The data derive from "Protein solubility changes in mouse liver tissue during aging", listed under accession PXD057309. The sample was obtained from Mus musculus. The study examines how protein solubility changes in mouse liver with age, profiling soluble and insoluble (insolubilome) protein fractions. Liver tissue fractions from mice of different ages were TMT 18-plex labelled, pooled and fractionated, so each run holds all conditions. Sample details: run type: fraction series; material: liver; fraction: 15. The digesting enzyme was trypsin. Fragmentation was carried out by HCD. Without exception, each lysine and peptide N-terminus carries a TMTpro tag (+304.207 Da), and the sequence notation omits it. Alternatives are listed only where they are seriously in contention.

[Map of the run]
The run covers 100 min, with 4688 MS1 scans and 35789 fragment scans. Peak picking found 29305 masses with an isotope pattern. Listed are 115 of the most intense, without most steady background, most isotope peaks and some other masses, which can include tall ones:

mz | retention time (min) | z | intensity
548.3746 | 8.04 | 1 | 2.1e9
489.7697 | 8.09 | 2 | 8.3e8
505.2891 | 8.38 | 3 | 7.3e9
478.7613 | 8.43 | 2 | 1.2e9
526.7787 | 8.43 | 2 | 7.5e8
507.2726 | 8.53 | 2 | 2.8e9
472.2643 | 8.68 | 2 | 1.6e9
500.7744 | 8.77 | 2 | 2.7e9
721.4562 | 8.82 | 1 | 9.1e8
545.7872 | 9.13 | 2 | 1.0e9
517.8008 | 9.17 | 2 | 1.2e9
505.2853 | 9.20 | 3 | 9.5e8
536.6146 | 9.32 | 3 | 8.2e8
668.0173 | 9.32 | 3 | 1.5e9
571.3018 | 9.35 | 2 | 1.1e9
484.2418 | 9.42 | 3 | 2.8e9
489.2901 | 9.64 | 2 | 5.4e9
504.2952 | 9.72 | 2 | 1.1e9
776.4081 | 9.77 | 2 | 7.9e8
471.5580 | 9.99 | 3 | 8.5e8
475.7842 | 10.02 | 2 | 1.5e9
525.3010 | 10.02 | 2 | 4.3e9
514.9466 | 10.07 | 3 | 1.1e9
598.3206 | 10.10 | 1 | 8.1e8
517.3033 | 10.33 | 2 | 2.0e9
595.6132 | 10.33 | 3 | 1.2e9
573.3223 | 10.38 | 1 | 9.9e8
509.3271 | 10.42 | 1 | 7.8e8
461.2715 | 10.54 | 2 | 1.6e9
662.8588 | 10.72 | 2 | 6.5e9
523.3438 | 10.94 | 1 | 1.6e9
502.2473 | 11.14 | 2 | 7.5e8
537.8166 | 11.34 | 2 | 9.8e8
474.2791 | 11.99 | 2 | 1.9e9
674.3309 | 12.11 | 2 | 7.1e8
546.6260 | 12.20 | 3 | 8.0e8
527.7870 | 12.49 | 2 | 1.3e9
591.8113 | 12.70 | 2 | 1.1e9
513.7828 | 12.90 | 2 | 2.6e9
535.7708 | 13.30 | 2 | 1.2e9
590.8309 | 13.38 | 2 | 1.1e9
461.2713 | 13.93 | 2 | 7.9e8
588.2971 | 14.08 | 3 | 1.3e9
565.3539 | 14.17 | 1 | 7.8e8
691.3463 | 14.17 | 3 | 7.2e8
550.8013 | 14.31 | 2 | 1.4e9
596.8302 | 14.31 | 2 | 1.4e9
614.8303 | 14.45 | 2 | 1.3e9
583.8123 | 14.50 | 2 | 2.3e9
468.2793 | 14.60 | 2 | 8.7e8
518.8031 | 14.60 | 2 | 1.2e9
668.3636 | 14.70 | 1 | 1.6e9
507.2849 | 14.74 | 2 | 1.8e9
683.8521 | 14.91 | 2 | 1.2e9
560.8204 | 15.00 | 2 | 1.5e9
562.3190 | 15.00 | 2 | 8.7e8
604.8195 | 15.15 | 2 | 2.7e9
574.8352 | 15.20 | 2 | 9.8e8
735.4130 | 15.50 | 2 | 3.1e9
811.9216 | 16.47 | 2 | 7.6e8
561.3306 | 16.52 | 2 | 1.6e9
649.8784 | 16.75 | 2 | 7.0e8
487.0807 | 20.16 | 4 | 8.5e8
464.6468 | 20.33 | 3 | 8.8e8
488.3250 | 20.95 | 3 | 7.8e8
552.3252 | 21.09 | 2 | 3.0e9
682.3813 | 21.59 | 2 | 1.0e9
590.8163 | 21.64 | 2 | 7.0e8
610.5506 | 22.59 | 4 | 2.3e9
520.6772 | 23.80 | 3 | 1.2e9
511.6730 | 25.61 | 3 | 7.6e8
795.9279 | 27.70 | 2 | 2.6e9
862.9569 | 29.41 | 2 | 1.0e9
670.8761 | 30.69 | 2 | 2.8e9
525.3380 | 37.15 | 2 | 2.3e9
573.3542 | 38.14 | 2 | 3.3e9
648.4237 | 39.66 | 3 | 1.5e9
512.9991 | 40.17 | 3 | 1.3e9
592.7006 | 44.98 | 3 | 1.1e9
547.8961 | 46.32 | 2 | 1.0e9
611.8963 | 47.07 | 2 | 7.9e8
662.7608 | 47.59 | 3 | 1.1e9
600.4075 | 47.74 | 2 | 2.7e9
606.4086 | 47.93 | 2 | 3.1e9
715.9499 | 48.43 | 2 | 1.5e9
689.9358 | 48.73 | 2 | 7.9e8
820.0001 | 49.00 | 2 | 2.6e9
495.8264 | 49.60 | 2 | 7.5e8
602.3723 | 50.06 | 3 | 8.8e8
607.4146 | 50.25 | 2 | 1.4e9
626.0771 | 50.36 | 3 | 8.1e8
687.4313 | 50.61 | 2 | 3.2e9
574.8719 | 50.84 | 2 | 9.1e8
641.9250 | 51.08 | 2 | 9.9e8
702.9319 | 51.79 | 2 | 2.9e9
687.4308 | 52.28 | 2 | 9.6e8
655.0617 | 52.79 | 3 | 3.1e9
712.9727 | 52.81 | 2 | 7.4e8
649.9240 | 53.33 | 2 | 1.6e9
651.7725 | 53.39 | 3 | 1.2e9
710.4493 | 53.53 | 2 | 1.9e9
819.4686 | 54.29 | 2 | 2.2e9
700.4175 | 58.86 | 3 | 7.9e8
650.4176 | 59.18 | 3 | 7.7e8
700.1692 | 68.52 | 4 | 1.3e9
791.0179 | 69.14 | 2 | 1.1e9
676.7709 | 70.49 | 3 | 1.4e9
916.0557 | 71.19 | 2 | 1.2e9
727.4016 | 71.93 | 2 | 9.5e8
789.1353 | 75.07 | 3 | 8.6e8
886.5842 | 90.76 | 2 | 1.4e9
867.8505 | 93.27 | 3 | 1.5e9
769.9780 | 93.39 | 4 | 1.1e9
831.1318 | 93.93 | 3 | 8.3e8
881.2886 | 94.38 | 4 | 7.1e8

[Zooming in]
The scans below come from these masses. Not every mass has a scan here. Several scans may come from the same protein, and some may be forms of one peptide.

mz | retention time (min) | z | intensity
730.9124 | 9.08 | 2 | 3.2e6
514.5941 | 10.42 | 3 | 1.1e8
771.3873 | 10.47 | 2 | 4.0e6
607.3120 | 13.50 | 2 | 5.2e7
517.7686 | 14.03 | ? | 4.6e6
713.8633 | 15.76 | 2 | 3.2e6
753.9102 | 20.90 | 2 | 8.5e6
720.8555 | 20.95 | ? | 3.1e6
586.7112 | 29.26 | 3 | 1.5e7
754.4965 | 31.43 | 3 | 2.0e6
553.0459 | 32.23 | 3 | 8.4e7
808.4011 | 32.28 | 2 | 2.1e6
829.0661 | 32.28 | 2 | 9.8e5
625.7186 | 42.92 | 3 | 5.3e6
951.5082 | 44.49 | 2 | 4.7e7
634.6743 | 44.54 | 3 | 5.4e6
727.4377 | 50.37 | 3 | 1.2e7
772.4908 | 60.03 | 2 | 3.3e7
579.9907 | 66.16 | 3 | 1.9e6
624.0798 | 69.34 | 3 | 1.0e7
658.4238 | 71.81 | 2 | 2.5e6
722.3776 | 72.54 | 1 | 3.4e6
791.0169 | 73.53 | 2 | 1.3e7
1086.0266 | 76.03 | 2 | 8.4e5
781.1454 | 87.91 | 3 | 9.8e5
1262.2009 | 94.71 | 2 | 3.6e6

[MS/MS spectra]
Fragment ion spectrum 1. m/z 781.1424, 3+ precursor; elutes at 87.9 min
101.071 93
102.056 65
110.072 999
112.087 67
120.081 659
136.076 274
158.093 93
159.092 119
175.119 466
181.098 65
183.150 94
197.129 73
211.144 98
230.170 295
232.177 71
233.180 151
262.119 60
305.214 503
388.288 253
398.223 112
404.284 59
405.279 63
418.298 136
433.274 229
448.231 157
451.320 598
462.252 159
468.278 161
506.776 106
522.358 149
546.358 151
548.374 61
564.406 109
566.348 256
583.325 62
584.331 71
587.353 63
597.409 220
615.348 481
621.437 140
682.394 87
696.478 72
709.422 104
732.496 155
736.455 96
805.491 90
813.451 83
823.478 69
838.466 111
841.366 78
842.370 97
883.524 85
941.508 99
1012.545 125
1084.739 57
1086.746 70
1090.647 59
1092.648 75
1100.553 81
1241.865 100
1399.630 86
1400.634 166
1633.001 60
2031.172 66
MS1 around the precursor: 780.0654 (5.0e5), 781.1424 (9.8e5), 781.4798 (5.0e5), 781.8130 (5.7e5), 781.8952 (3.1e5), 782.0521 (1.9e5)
Possible identities: {"QLYEFDIKVPLLVR": "99%"}
Peak labels: y1+ +R = 175.119; y5+ = 597.409; y6+ +V = 696.478; y8+ +IK = 1241.865; y8++ = 621.437; y11+ +EFD = 1633.001; b1+ +Q = 433.274; b2+ +L = 546.358; b3+ +Y = 709.422; b4+ +E = 838.466; b6+ +FD = 1100.553; b8++ +IK = 823.478; y1-NH3+ = 158.093; a1+ = 405.279; Imm-Q = 101.071; Imm-E = 102.056; Imm-R-NH3 = 112.087; Imm-F = 120.081; Imm-Y = 136.076; intact tag = 305.214

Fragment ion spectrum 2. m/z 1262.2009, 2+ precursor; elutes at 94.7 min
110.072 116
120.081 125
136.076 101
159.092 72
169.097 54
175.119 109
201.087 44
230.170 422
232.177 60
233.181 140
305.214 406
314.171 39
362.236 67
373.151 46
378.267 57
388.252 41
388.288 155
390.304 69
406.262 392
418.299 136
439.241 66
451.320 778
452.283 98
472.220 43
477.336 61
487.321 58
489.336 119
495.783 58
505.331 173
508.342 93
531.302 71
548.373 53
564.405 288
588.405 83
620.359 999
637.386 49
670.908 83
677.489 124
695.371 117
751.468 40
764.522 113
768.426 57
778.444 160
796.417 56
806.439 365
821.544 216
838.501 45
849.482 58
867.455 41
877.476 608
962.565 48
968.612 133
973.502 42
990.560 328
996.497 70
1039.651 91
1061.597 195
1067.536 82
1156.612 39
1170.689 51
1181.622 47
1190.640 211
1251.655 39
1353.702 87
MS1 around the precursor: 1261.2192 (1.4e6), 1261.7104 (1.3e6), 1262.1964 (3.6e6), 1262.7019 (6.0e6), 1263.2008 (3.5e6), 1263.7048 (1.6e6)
Possible identities: {"TVDWALAEYMAFGSLLK": "99%"}
Peak labels: y1+ +K = 451.320; y2+ +L = 564.405; y3+ +L = 677.489; y4+ +S = 764.522; y5+ +G = 821.544; y6+ +F = 968.612; y7+ +A = 1039.651; y8+ +M = 1170.689; b1+ +T = 406.262; b2+ +V = 505.331; b3+ +D = 620.359; b4+ +W = 806.439; b5+ +A = 877.476; b6+ +L = 990.560; b7+ +A = 1061.597; b8+ +E = 1190.640; b9+ +Y = 1353.702; b2-H2O+ = 487.321; a1+ = 378.267; a2+ = 477.336; a4+ = 778.444; a5+ = 849.482; a6+ = 962.565; internal-AE = 201.087; internal-LAE = 314.171; internal-DWA = 373.151; internal-VDWA = 472.220; Imm-F = 120.081; Imm-Y = 136.076; Imm-W = 159.092; intact tag = 305.214

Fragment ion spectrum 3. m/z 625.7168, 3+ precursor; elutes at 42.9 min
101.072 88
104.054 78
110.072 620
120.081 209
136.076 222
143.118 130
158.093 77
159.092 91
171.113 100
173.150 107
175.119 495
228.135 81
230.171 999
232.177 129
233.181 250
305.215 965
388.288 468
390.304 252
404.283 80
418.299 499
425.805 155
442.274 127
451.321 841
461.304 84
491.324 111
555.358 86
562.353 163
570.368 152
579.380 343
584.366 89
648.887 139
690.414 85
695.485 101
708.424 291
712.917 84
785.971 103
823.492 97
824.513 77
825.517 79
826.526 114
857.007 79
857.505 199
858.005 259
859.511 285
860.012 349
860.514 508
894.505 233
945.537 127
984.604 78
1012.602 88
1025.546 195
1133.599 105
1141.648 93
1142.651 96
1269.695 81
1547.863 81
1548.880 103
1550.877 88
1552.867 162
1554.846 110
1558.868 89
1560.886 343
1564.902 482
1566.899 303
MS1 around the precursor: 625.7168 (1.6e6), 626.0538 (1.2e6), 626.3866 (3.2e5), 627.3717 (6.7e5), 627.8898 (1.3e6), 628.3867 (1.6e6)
Possible identities: {"LKMWEQK": "99%"}
Peak labels: y1+ +K = 451.321; y2+ +Q = 579.380; y3+ +E = 708.424; y4+ +W = 894.505; y5+ +M = 1025.546; b1+ +L = 418.299; b2++ +K = 425.805; b3++ +M = 491.324; b4++ +W = 584.366; b5++ +E = 648.887; b6++ +Q = 712.917; y2-NH3+ = 562.353; y3-H2O+ = 690.414; a1+ = 390.304; Imm-Q = 101.072; Imm-M = 104.054; Imm-W = 159.092; intact tag = 305.215

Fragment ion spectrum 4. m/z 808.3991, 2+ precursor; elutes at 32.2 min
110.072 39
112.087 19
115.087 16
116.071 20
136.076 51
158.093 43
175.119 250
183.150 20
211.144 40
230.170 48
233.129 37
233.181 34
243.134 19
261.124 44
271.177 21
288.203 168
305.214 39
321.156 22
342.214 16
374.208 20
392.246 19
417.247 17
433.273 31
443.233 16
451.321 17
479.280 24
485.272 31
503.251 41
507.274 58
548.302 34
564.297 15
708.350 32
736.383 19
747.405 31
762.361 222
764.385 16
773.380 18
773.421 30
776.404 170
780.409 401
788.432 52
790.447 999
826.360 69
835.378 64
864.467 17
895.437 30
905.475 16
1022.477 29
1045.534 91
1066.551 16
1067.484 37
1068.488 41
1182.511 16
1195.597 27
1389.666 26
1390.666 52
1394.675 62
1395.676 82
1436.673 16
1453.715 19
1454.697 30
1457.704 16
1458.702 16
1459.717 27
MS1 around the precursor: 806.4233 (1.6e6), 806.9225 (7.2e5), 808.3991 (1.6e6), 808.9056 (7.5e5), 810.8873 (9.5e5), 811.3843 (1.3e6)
Possible identities: {"SDGM[Oxidation]DPYIELR": "90%"}
Peak labels: y1+ +R = 175.119; y2+ +L = 288.203; y3+ +E = 417.247; y6+ +PYI = 790.447; y7+ +D = 905.475; b1+ +S = 392.246; b2+ +D = 507.274; b3+ +G = 564.297; b5+ +M[Oxidation]D = 826.360; y1-NH3+ = 158.093; y2-NH3+ = 271.177; y6-NH3+ = 773.421; y9-CH4SO+ = 1045.534; b5-CH4SO+ = 762.361; b7-CH4SO+ = 1022.477; a2+ = 479.280; precursor-CH4SO++ = 776.404; internal-PY-CO = 233.129; internal-IE = 243.134; internal-PY = 261.124; internal-PYI = 374.208; internal-PYIE = 503.251; Imm-R-NH3 = 112.087; Imm-Y = 136.076; intact tag = 305.214

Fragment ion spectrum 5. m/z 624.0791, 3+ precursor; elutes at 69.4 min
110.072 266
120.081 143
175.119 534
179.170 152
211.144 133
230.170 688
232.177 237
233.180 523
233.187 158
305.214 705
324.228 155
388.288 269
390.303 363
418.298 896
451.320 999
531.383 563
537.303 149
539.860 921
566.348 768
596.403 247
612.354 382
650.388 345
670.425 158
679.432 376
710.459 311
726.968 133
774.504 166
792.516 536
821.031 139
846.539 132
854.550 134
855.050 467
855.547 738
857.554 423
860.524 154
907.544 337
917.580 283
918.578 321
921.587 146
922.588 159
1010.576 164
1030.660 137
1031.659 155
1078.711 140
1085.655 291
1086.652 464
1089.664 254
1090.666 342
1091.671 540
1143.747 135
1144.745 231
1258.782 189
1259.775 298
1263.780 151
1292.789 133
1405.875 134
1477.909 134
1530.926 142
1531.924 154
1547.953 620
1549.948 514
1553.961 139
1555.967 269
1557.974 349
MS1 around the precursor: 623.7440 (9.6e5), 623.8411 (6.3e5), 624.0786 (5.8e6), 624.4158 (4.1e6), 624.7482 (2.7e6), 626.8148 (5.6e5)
Possible identities: {"LLKDLIDK": "99%"}
Peak labels: y1+ +K = 451.320; y2+ +D = 566.348; y3+ +I = 679.432; y4+ +L = 792.516; y5+ +D = 907.544; y6++ +K = 670.425; y7++ +L = 726.968; b1+ +L = 418.298; b2+ +L = 531.383; b4+ +KD = 1078.711; b4++ = 539.860; b5++ +L = 596.403; b7++ +ID = 710.459; y4-H2O+ = 774.504; a1+ = 390.303; intact tag = 305.214

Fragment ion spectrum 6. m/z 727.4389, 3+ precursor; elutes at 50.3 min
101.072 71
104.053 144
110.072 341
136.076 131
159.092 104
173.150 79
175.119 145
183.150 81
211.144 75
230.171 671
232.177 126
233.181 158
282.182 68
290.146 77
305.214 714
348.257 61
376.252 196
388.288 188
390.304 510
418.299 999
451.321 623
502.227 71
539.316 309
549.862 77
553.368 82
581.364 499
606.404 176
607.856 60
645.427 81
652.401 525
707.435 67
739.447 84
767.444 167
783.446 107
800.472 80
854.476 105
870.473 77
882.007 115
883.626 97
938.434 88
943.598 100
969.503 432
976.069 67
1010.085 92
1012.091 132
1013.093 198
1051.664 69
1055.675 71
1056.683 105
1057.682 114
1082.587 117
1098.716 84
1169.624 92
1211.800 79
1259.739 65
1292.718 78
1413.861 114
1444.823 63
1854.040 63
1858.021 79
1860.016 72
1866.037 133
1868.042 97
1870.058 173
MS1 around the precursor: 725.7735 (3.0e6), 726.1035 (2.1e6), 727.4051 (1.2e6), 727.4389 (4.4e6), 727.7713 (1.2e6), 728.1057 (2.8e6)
Possible identities: {"IYWSDLSQKK": "99%"}
Peak labels: y1+ +K = 451.321; y2+ +K = 883.626; y4+ +SQ = 1098.716; y4++ = 549.862; y5+ +L = 1211.800; y5++ = 606.404; y7+ +SD = 1413.861; y7++ = 707.435; y8++ +W = 800.472; y9++ +Y = 882.007; b1+ +I = 418.299; b2+ +Y = 581.364; b3+ +W = 767.444; b4+ +S = 854.476; b5+ +D = 969.503; b6+ +L = 1082.587; b7+ +S = 1169.624; a1+ = 390.304; a2+ = 553.368; a3+ = 739.447; internal-WSDL = 502.227; Imm-Q = 101.072; Imm-Y = 136.076; Imm-W = 159.092; intact tag = 305.214

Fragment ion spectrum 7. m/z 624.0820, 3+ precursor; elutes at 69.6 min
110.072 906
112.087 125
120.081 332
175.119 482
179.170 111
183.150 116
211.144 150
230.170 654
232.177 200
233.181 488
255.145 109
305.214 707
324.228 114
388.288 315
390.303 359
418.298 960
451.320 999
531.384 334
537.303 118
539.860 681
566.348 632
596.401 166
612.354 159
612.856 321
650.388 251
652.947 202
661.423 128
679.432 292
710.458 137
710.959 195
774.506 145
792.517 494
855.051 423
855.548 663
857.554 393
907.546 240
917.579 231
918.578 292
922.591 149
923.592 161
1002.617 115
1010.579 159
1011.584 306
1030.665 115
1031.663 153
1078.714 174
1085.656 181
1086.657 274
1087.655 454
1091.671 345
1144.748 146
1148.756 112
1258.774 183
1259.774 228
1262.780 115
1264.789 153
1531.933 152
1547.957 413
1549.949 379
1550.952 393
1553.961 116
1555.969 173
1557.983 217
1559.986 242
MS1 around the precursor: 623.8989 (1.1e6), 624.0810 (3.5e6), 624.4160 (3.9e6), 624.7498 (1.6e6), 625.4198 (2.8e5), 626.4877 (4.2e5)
The same precursor as scan 5 and at about the same time. The peaks in common include that scan's b4++, b5++, b7++, y1+, y2+, y3+, y4+ and y5+.
Possible identities: {"LLKDLIDK": "99%"}
Peak labels: y1+ +K = 451.320; y2+ +D = 566.348; y3+ +I = 679.432; y4+ +L = 792.517; y5+ +D = 907.546; b1+ +L = 418.298; b2+ +L = 531.384; b4+ +KD = 1078.714; b4++ = 539.860; b5++ +L = 596.401; b6++ +I = 652.947; b7++ +D = 710.458; y3-H2O+ = 661.423; y4-H2O+ = 774.506; a1+ = 390.303; intact tag = 305.214; b7++ iso1 = 710.959

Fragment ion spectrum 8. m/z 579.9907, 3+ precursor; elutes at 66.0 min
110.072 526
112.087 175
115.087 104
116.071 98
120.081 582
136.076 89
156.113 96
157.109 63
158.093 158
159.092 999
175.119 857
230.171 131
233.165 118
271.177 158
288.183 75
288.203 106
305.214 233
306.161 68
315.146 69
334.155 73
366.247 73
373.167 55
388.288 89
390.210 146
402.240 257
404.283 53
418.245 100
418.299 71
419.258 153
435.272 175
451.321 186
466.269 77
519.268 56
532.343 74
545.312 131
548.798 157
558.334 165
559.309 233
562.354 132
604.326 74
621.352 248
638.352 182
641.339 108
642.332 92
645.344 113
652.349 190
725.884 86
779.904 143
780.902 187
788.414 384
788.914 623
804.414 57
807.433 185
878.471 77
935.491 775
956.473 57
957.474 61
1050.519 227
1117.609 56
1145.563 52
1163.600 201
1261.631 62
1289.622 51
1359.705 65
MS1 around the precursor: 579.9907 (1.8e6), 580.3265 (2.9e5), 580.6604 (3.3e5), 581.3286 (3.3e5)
Possible identities: {"GGRLDGAWWFLR": "99%"}
Peak labels: y1+ +R = 175.119; y2+ +L = 288.203; y3+ +F = 435.272; y4+ +W = 621.352; y5+ +W = 807.433; y6+ +A = 878.471; y7+ +G = 935.491; y8+ +D = 1050.519; y9+ +L = 1163.600; b2+ +GG = 419.258; b3++ +R = 288.183; b5++ +LD = 402.240; b7++ +GA = 466.269; b8+ +W = 1117.609; b8++ = 559.309; b9++ +W = 652.349; b10++ +F = 725.884; y1-H2O+ = 157.109; y1-NH3+ = 158.093; y2-NH3+ = 271.177; y3-NH3+ = 418.245; y4-NH3+ = 604.326; y11-NH3+ = 1359.705; b3-NH3+ = 558.334; internal-WF-CO = 306.161; internal-GAW = 315.146; internal-WF = 334.155; internal-WW = 373.167; Imm-R-NH3 = 112.087; Imm-F = 120.081; Imm-W = 159.092; intact tag = 305.214

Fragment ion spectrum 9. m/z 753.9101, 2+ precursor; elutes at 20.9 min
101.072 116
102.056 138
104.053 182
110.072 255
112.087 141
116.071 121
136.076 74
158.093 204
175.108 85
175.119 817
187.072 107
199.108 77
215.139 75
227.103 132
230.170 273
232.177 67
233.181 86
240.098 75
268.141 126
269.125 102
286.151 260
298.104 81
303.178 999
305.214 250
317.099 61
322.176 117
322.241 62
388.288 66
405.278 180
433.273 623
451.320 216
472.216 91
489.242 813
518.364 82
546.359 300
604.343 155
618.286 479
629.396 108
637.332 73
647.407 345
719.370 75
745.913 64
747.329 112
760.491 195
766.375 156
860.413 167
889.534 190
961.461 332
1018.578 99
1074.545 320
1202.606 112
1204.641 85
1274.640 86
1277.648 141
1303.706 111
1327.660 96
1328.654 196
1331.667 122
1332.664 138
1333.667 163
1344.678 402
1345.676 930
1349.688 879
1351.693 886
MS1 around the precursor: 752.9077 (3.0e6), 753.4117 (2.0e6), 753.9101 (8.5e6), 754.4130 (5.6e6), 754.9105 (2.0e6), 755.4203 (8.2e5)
Possible identities: {"QITIEEGEQR": "99%"}
Peak labels: y1+ +R = 175.119; y2+ +Q = 303.178; y4+ +GE = 489.242; y5+ +E = 618.286; y6+ +E = 747.329; y7+ +I = 860.413; y8+ +T = 961.461; y9+ +I = 1074.545; b1+ +Q = 433.273; b2+ +I = 546.359; b3+ +T = 647.407; b4+ +I = 760.491; b5+ +E = 889.534; b6+ +E = 1018.578; b8+ +GE = 1204.641; y1-NH3+ = 158.093; y2-NH3+ = 286.151; y4-NH3+ = 472.216; b3-H2O+ = 629.396; a1+ = 405.278; a2+ = 518.364; internal-EG = 187.072; internal-IT = 215.139; Imm-Q = 101.072; Imm-E = 102.056; Imm-R-NH3 = 112.087; intact tag = 305.214

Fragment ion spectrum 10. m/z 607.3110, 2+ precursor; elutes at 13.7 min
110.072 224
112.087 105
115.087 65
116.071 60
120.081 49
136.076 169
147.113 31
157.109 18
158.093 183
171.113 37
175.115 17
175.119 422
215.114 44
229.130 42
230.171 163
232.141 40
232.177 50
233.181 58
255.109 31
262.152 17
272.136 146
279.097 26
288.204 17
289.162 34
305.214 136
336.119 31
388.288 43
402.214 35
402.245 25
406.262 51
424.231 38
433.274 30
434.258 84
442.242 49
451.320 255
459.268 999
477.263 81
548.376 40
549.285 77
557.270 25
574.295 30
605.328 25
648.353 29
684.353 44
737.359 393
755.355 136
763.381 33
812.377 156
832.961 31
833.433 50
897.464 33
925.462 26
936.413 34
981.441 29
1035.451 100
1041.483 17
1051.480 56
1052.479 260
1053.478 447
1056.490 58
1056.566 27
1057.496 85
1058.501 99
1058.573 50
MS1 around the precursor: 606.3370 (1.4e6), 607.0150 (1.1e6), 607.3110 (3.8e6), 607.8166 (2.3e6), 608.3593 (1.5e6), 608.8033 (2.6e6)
Possible identities: {"GDYDGIGGR": "99%"}
Peak labels: y1+ +R = 175.119; y2+ +G = 232.141; y3+ +G = 289.162; y4+ +I = 402.245; y5+ +G = 459.268; y6+ +D = 574.295; y7+ +Y = 737.359; b2+ +GD = 477.263; b4+ +YD = 755.355; b5+ +G = 812.377; b6+ +I = 925.462; y1-H2O+ = 157.109; y1-NH3+ = 158.093; y2-NH3+ = 215.114; y3-NH3+ = 272.136; y5-NH3+ = 442.242; y6-NH3+ = 557.270; a6+ = 897.464; internal-GI = 171.113; internal-DY = 279.097; internal-YDG = 336.119; Imm-R-NH3 = 112.087; Imm-Y = 136.076; intact tag = 305.214

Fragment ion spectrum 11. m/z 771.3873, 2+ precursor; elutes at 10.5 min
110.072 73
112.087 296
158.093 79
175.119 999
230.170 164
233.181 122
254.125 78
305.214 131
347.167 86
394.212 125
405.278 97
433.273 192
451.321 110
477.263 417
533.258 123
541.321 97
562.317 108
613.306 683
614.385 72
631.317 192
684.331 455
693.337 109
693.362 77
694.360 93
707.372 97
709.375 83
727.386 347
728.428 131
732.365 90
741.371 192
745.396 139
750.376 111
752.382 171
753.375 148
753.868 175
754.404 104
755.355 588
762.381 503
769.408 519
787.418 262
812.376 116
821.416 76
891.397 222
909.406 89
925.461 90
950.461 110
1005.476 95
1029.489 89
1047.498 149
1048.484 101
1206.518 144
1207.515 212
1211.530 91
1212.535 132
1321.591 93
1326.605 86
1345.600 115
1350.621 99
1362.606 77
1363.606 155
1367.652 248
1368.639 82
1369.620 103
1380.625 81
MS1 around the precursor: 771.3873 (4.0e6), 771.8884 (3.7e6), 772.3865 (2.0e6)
Against scan 10, the neutral mass is about 328.15 Da heavier. Recurring here: that scan's b2+, b4+, b5+, b6+ and y1+. Shifted by that mass: that scan's y5+ to 787.418 (y8+ here).
Possible identities: {"GDYDGIGGRGDR": "99%"}
Peak labels: y1+ +R = 175.119; y3+ +GD = 347.167; y8+ = 787.418; y8++ = 394.212; y10++ +YD = 533.258; b2+ +GD = 477.263; b4+ +YD = 755.355; b5+ +G = 812.376; b6+ +I = 925.461; b11+ = 1367.652; b11++ = 684.331; y1-NH3+ = 158.093; y8-H2O+ = 769.408; y10-H2O+ = 1047.498; y10-NH3+ = 1048.484; b11-NH3+ = 1350.621; precursor-H2O++ = 762.381; Imm-R-NH3 = 112.087; intact tag = 305.214

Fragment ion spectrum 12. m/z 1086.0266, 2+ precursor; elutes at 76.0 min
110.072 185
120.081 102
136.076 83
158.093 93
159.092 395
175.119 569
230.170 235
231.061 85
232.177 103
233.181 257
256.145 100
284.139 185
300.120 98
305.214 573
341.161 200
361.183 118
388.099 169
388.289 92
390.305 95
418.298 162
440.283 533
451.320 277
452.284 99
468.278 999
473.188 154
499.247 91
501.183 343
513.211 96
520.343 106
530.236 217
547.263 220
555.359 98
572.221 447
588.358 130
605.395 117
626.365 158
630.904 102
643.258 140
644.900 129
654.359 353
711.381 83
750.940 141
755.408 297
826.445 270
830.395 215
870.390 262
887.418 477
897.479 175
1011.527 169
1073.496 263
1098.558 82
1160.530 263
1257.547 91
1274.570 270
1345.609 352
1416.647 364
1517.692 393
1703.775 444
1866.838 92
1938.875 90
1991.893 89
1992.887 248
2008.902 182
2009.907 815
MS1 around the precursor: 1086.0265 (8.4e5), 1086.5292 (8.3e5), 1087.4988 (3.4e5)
Possible identities: {"YWTAANSWGPWWGER": "99%"}
Peak labels: y1+ +R = 175.119; y3+ +GE = 361.183; y4+ +W = 547.263; y6+ +PW = 830.395; y7+ +G = 887.418; y8+ +W = 1073.496; y9+ +S = 1160.530; y10+ +N = 1274.570; y11+ +A = 1345.609; y12+ +A = 1416.647; y13+ +T = 1517.692; y14+ +W = 1703.775; b1+ +Y = 468.278; b2+ +W = 654.359; b3+ +T = 755.408; b4+ +A = 826.445; b5+ +A = 897.479; b6+ +N = 1011.527; b7+ +S = 1098.558; y1-NH3+ = 158.093; y4-NH3+ = 530.236; y7-NH3+ = 870.390; y10-NH3+ = 1257.547; a1+ = 440.283; a2+ = 626.365; internal-PW-CO = 256.145; internal-PW = 284.139; internal-WGP = 341.161; Imm-Y = 136.076; Imm-W = 159.092; intact tag = 305.214

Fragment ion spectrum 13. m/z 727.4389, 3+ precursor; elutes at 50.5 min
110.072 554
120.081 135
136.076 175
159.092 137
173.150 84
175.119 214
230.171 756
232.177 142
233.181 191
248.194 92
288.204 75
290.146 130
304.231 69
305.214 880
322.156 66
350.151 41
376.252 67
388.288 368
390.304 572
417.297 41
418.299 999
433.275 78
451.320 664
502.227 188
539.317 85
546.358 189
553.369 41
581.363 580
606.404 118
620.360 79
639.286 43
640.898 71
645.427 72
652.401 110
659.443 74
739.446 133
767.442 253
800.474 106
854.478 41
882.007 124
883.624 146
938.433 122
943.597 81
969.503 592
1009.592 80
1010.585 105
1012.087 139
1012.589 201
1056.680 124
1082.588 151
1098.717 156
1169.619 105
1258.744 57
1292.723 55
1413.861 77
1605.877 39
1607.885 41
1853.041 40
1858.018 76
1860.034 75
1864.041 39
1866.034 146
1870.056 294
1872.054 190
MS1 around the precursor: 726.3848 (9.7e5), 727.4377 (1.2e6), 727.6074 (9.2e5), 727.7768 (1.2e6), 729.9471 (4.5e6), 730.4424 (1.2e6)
Same precursor as scan 6 and at about the same time. Shared peaks include that scan's b7+, y1+, y2+, y4+, y5++, y7+, y8++ and y9++.
Possible identities: {"IYWSDLSQKK": "99%"}
Peak labels: y1+ +K = 451.320; y2+ +K = 883.624; y4+ +SQ = 1098.717; y5++ +L = 606.404; y7+ +SD = 1413.861; y8++ +W = 800.474; y9++ +Y = 882.007; b1+ +I = 418.299; b2+ +Y = 581.363; b3+ +W = 767.442; b4+ +S = 854.478; b5+ +D = 969.503; b6+ +L = 1082.588; b7+ +S = 1169.619; a1+ = 390.304; a2+ = 553.369; a3+ = 739.446; internal-YW-CO = 322.156; internal-YW = 350.151; Imm-Y = 136.076; Imm-W = 159.092; intact tag = 305.214

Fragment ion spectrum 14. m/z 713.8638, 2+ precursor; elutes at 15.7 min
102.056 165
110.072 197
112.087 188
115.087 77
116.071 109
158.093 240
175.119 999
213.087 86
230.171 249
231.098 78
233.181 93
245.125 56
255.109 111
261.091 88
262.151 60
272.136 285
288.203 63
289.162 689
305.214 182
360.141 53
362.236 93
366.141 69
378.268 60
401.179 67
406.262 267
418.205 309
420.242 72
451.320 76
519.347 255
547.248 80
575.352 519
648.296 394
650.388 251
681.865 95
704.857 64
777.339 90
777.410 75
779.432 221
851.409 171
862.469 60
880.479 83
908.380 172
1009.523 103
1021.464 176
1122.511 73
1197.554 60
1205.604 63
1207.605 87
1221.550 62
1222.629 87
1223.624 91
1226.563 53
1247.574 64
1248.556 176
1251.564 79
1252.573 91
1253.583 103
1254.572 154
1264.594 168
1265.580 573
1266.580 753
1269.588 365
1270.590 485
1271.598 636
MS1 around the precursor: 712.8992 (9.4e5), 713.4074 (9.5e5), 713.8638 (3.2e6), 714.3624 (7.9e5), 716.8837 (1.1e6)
Possible identities: {"TIMETEENR": "99%"}
Peak labels: y1+ +R = 175.119; y2+ +N = 289.162; y3+ +E = 418.205; y4+ +E = 547.248; y5+ +T = 648.296; y6+ +E = 777.339; y7+ +M = 908.380; y8+ +I = 1021.464; b1+ +T = 406.262; b2+ +I = 519.347; b3+ +M = 650.388; b4+ +E = 779.432; b5+ +T = 880.479; b6+ +E = 1009.523; y1-NH3+ = 158.093; y2-NH3+ = 272.136; y3-NH3+ = 401.179; b5-H2O+ = 862.469; a1+ = 378.268; precursor-H2O++ = 704.857; internal-ET-H2O = 213.087; internal-ET = 231.098; internal-ME = 261.091; internal-ETE = 360.141; Imm-E = 102.056; Imm-R-NH3 = 112.087; intact tag = 305.214

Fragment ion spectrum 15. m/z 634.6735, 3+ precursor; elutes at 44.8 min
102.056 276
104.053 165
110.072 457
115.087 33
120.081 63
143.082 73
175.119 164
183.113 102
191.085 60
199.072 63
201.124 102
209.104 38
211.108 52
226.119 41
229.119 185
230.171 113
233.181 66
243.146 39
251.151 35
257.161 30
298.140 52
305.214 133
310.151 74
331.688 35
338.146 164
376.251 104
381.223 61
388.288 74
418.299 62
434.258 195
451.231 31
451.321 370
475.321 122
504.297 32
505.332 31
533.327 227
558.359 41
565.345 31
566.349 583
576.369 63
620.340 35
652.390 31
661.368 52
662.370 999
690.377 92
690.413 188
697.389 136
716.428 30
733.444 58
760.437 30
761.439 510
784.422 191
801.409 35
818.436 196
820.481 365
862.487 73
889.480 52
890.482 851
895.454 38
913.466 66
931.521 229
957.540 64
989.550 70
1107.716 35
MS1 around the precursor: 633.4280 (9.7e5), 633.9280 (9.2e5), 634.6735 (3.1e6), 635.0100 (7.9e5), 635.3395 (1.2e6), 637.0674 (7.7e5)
Possible identities: {"EVEVEVESMDK": "99%"}
Peak labels: y1+ +K = 451.321; y2+ +D = 566.349; y3+ +M = 697.389; y4+ +S = 784.422; y5+ +E = 913.466; b1+ +E = 434.258; b2+ +V = 533.327; b3+ +E = 662.370; b4+ +V = 761.439; b5+ +E = 890.482; b6+ +V = 989.550; y5-H2O+ = 895.454; a2+ = 505.332; a4+ = 733.444; a5+ = 862.487; internal-VE-CO = 201.124; internal-VE-H2O = 211.108; internal-VE = 229.119; Imm-E = 102.056; Imm-M = 104.053; intact tag = 305.214

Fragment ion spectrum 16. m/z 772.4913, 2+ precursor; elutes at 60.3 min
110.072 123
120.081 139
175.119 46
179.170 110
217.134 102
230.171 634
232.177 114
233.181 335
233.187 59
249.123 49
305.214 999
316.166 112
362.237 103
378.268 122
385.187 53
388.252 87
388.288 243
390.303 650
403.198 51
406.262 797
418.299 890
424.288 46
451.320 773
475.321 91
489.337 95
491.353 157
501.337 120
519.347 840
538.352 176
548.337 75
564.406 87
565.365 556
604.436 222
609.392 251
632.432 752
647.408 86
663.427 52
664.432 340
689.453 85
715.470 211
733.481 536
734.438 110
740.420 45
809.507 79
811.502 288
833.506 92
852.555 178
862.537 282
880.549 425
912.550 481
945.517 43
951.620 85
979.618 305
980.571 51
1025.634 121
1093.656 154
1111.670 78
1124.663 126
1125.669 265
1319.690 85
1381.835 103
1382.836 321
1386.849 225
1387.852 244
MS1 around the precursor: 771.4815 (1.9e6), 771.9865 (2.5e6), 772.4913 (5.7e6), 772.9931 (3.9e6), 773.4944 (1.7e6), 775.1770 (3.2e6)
Possible identities: {"TLITFVNK": "99%"}
Peak labels: y1+ +K = 451.320; y2+ +N = 565.365; y3+ +V = 664.432; y4+ +F = 811.502; y5+ +T = 912.550; y6+ +I = 1025.634; b1+ +T = 406.262; b2+ +L = 519.347; b3+ +I = 632.432; b4+ +T = 733.481; b5+ +F = 880.549; b6+ +V = 979.618; b7+ +N = 1093.656; y2-NH3+ = 548.337; y3-NH3+ = 647.408; b2-H2O+ = 501.337; b4-H2O+ = 715.470; b5-H2O+ = 862.537; a1+ = 378.268; a2+ = 491.353; a3+ = 604.436; a5+ = 852.555; a6+ = 951.620; internal-TF = 249.123; Imm-F = 120.081; intact tag = 305.214

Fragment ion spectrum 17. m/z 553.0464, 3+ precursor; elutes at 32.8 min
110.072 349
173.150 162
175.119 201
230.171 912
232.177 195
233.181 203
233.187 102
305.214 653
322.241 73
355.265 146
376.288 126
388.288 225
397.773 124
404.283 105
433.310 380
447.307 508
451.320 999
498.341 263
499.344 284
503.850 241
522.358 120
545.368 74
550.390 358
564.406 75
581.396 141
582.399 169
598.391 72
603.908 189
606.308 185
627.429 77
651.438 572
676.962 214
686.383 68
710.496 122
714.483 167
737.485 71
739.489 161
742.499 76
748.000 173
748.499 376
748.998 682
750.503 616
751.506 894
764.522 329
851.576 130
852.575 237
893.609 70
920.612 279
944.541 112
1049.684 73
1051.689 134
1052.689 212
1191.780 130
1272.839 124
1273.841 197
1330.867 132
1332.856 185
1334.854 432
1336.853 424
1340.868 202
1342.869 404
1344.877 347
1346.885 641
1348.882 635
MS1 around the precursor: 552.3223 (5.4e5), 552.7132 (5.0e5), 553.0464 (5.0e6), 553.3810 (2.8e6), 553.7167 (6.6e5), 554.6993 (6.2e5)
Possible identities: {"KGVITVK": "99%"}
Peak labels: y1+ +K = 451.320; y2+ +V = 550.390; y3+ +T = 651.438; y4+ +I = 764.522; y6+ +GV = 920.612; b2++ +KG = 397.773; b3+ +V = 893.609; b3++ = 447.307; b4++ +I = 503.850; b6++ +TV = 603.908; y1-H2O+ = 433.310; b5-H2O++ = 545.368; intact tag = 305.214

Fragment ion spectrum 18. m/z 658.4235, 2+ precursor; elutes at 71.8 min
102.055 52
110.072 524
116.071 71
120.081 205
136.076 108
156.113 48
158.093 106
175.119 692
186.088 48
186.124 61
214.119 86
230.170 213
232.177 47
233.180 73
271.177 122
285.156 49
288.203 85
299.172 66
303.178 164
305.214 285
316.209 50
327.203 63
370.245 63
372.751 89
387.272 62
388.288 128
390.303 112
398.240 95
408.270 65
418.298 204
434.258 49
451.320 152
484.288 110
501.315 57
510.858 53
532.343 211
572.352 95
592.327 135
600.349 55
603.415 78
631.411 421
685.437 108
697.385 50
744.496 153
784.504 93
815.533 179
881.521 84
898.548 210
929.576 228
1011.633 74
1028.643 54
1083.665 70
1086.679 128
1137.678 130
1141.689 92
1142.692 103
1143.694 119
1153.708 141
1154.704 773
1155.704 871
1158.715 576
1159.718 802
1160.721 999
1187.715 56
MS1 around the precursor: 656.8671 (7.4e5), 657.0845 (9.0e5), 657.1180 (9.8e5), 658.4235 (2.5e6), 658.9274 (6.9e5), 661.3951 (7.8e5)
Possible identities: {"LNVLANVIR": "99%"}
Peak labels: y1+ +R = 175.119; y2+ +I = 288.203; y3+ +V = 387.272; y4+ +N = 501.315; y5+ +A = 572.352; y6+ +L = 685.437; y7+ +V = 784.504; y8+ +N = 898.548; b1+ +L = 418.298; b2+ +N = 532.343; b3+ +V = 631.411; b4+ +L = 744.496; b5+ +A = 815.533; b6+ +N = 929.576; b7+ +V = 1028.643; y1-NH3+ = 158.093; y2-NH3+ = 271.177; y3-NH3+ = 370.245; y4-NH3+ = 484.288; y8-NH3+ = 881.521; a1+ = 390.303; a3+ = 603.415; internal-ANV = 285.156; internal-LAN = 299.172; internal-NVL = 327.203; internal-NVLA = 398.240; intact tag = 305.214

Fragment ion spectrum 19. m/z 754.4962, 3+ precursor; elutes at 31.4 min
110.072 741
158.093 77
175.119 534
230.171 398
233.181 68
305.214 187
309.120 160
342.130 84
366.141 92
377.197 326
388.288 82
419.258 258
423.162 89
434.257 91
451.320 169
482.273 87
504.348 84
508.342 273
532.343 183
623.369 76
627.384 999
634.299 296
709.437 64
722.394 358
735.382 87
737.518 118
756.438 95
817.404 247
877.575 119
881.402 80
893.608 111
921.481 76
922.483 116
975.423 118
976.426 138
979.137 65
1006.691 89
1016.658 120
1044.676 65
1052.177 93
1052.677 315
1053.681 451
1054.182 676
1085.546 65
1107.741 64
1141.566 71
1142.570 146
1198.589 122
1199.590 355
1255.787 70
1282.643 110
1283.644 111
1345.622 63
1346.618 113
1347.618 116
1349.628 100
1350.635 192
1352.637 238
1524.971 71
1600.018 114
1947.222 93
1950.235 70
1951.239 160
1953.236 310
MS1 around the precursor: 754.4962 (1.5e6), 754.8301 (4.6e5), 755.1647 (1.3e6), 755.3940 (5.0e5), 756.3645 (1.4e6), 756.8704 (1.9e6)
Relative to scan 17, this peptide measures about 604.35 Da heavier. The peaks in common include that scan's b3+ and y1+. Moved by the same mass: that scan's y3+ to 1255.787 (y6+ here), y6+ to 1524.971 (y9+ here).
Possible identities: {"KGVITVKDGK": "90%"}
Peak labels: y1+ +K = 451.320; y2+ +G = 508.342; y3+ +D = 623.369; y6+ +TVK = 1255.787; y9+ +GVI = 1524.971; b1+ +K = 737.518; b3+ +GV = 893.608; b4+ +I = 1006.691; b5+ +T = 1107.741; b8++ +VKD = 877.575; intact tag = 305.214

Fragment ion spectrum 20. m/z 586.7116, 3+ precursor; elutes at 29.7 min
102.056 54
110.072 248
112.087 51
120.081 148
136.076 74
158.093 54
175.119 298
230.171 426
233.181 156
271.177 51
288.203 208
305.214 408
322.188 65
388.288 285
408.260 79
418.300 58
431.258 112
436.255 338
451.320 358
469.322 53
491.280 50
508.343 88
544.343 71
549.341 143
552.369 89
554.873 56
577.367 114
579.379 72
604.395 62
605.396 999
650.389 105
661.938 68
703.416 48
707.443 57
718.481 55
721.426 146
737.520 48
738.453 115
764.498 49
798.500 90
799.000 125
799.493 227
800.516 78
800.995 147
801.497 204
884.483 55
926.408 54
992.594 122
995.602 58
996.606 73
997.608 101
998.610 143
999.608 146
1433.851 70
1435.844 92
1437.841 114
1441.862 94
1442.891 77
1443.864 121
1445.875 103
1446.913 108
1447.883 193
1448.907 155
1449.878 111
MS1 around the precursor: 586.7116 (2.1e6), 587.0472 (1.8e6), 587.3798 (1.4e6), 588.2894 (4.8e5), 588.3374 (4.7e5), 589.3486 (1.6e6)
Possible identities: {"MITAKPGK": "99%"}
Peak labels: y1+ +K = 451.320; y2+ +G = 508.343; y3+ +P = 605.396; y5++ +AK = 554.873; y7++ +IT = 661.938; b1+ +M = 436.255; b2+ +I = 549.341; b3+ +T = 650.389; b4+ +A = 721.426; b5++ +K = 577.367; b4-H2O+ = 703.416; a1+ = 408.260; internal-ITAK = 718.481; intact tag = 305.214

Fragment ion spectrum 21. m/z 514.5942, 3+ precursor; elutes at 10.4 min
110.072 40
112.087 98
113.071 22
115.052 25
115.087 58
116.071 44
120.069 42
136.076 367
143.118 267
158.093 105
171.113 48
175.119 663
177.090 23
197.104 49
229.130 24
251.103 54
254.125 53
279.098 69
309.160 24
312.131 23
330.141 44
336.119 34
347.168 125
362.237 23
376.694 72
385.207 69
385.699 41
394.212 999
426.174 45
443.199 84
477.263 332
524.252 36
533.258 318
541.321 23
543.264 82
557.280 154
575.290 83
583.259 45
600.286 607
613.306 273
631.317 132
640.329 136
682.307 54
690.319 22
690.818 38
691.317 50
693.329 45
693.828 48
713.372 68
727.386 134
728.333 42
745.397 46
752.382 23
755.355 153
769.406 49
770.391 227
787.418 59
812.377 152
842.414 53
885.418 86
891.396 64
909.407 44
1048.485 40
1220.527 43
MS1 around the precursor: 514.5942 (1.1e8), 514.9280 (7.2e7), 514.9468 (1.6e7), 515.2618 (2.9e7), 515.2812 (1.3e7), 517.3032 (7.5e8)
The same neutral mass as scan 11, in a different charge state and at about the same time. Recurring here: scan 11's b2+, b4+, b5+, y1+, y3+, y8+, y8++ and y10++.
Possible identities: {"GDYDGIGGRGDR": "99%"}
Peak labels: y1+ +R = 175.119; y3+ +GD = 347.168; y6++ +GGR = 309.160; y8+ +GI = 787.418; y8++ = 394.212; y10++ +YD = 533.258; b1+ +G = 362.237; b2+ +D = 477.263; b3+ +Y = 640.329; b4+ +D = 755.355; b5+ +G = 812.377; y1-NH3+ = 158.093; y3-NH3+ = 330.141; y5-NH3+ = 543.264; y6-NH3+ = 600.286; y7-NH3+ = 713.372; y8-H2O+ = 769.406; y8-NH3+ = 770.391; y8-H2O++ = 385.207; y8-NH3++ = 385.699; y9-NH3+ = 885.418; y10-NH3+ = 1048.485; y10-H2O++ = 524.252; internal-GI-CO = 143.118; internal-GI = 171.113; internal-DY-CO = 251.103; internal-DY = 279.098; internal-YDG = 336.119; Imm-R-NH3 = 112.087; Imm-Y = 136.076

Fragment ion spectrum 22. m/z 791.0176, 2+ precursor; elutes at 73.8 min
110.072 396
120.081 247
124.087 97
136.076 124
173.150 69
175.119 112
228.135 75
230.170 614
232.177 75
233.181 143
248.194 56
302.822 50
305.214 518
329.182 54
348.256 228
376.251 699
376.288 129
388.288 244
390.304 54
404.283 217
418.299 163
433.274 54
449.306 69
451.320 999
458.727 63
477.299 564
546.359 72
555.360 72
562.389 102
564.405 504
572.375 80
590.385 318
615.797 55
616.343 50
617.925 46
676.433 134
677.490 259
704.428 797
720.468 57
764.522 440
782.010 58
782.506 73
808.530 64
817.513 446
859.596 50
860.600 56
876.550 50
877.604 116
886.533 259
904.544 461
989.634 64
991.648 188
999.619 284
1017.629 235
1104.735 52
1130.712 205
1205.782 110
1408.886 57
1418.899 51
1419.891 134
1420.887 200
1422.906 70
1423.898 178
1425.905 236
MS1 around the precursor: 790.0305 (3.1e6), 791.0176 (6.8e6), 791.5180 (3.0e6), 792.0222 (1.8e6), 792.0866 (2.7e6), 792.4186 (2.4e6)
Possible identities: {"ATLNLSLLK": "99%"}
Peak labels: y1+ +K = 451.320; y2+ +L = 564.405; y3+ +L = 677.490; y4+ +S = 764.522; y5+ +L = 877.604; y6+ +N = 991.648; y7+ +L = 1104.735; y8+ +T = 1205.782; b1+ +A = 376.251; b2+ +T = 477.299; b3+ +L = 590.385; b4+ +N = 704.428; b5+ +L = 817.513; b6+ +S = 904.544; b7+ +L = 1017.629; b8+ +L = 1130.712; y5-H2O+ = 859.596; b3-H2O+ = 572.375; b6-H2O+ = 886.533; b7-H2O+ = 999.619; a1+ = 348.256; a2+ = 449.306; a3+ = 562.389; a4+ = 676.433; a6+ = 876.550; a7+ = 989.634; precursor-H2O++ = 782.010; precursor-NH3++ = 782.506; internal-LN = 228.135; internal-TLN = 329.182; intact tag = 305.214

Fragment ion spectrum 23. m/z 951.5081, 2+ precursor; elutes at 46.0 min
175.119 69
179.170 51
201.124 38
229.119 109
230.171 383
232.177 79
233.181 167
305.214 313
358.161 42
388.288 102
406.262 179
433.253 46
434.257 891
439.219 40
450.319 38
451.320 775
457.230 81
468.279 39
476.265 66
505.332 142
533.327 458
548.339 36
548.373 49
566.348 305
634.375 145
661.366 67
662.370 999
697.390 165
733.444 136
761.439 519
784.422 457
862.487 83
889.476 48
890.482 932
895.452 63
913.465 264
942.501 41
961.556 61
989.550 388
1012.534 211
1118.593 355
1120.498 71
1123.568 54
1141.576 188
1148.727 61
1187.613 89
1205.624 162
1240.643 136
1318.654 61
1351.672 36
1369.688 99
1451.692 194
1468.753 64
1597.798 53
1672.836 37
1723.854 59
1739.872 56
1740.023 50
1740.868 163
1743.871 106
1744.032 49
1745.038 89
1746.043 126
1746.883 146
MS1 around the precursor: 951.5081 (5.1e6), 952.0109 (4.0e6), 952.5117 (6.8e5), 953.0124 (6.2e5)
Same neutral mass as scan 15, at another charge. Shared peaks include that scan's b4+, b5+, b6+, y1+, y2+, y3+, y4+ and y5+.
Possible identities: {"EVEVEVESMDK": "99%"}
Peak labels: y1+ +K = 451.320; y2+ +D = 566.348; y3+ +M = 697.390; y4+ +S = 784.422; y5+ +E = 913.465; y6+ +V = 1012.534; y7+ +E = 1141.576; y8+ +V = 1240.643; y9+ +E = 1369.688; y10+ +V = 1468.753; b1+ +E = 434.257; b2+ +V = 533.327; b3+ +E = 662.370; b4+ +V = 761.439; b5+ +E = 890.482; b6+ +V = 989.550; b7+ +E = 1118.593; b8+ +S = 1205.624; b10+ +MD = 1451.692; y2-H2O+ = 548.339; y5-H2O+ = 895.452; y7-H2O+ = 1123.568; y9-H2O+ = 1351.672; b8-H2O+ = 1187.613; b9-H2O+ = 1318.654; a1+ = 406.262; a2+ = 505.332; a3+ = 634.375; a4+ = 733.444; a5+ = 862.487; a6+ = 961.556; precursor-H2O++ = 942.501; internal-VE-CO = 201.124; internal-VE = 229.119; internal-EVE = 358.161; internal-VEVE = 457.230; intact tag = 305.214

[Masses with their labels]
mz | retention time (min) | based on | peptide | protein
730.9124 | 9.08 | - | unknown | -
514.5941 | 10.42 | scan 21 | GDYDGIGGRGDR | Ddx3x
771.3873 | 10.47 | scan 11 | GDYDGIGGRGDR | Ddx3x
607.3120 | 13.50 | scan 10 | GDYDGIGGR | Ddx3x
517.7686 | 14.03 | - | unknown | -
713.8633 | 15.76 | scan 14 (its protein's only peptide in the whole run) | TIMETEENR | Ibtk (rests on one peptide)
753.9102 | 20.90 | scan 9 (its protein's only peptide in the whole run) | QITIEEGEQR | Rab6b (rests on one peptide)
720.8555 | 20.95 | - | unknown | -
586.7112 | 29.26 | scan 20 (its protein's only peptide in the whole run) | MITAKPGK | Prkra (rests on one peptide)
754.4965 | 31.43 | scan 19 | KGVITVKDGK | Hspd1
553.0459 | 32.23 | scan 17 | KGVITVK | Hspd1
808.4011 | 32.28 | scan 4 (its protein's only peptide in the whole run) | SDGM[Oxidation]DPYIELR | Ppbp (rests on one peptide)
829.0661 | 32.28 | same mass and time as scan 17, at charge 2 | KGVITVK | Hspd1
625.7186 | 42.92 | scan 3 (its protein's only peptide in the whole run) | LKMWEQK | Map3k20 (rests on one peptide)
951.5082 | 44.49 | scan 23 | EVEVEVESMDK | Snd1
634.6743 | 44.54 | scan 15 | EVEVEVESMDK | Snd1
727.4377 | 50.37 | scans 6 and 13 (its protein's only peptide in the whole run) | IYWSDLSQKK | Ldlr (rests on one peptide)
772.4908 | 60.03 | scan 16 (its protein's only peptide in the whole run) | TLITFVNK | Parva (rests on one peptide)
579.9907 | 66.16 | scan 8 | GGRLDGAWWFLR | Tinagl1
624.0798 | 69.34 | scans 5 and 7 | LLKDLIDK | Erap1
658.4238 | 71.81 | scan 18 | LNVLANVIR | Ogdh
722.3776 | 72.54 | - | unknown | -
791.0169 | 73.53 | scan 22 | ATLNLSLLK | Tst
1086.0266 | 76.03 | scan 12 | YWTAANSWGPWWGER | Tinagl1
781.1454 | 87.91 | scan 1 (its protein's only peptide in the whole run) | QLYEFDIKVPLLVR | Gns (rests on one peptide)
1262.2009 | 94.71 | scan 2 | TVDWALAEYMAFGSLLK | Ogdh

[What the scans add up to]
- Scans 2 and 18: 2 peptides of 2-oxoglutarate dehydrogenase complex component E1 (Ogdh, Q60597). These scans cover residues 315-323 and 650-666 of its 1023 residues.
- Scans 8 and 12: 2 peptides of Tubulointerstitial nephritis antigen-like (Tinagl1, Q99JR5). These scans cover residues 271-282 and 419-433 of its 466 residues.
- Scans 10, 11 and 21: 2 peptides of ATP-dependent RNA helicase DDX3X (Ddx3x, Q62167). These scans cover residues 102-113 of its 662 residues.
- Scans 17 and 19: 2 peptides of 60 kDa heat shock protein, mitochondrial (Hspd1, P63038). These scans cover residues 196-205 of its 573 residues.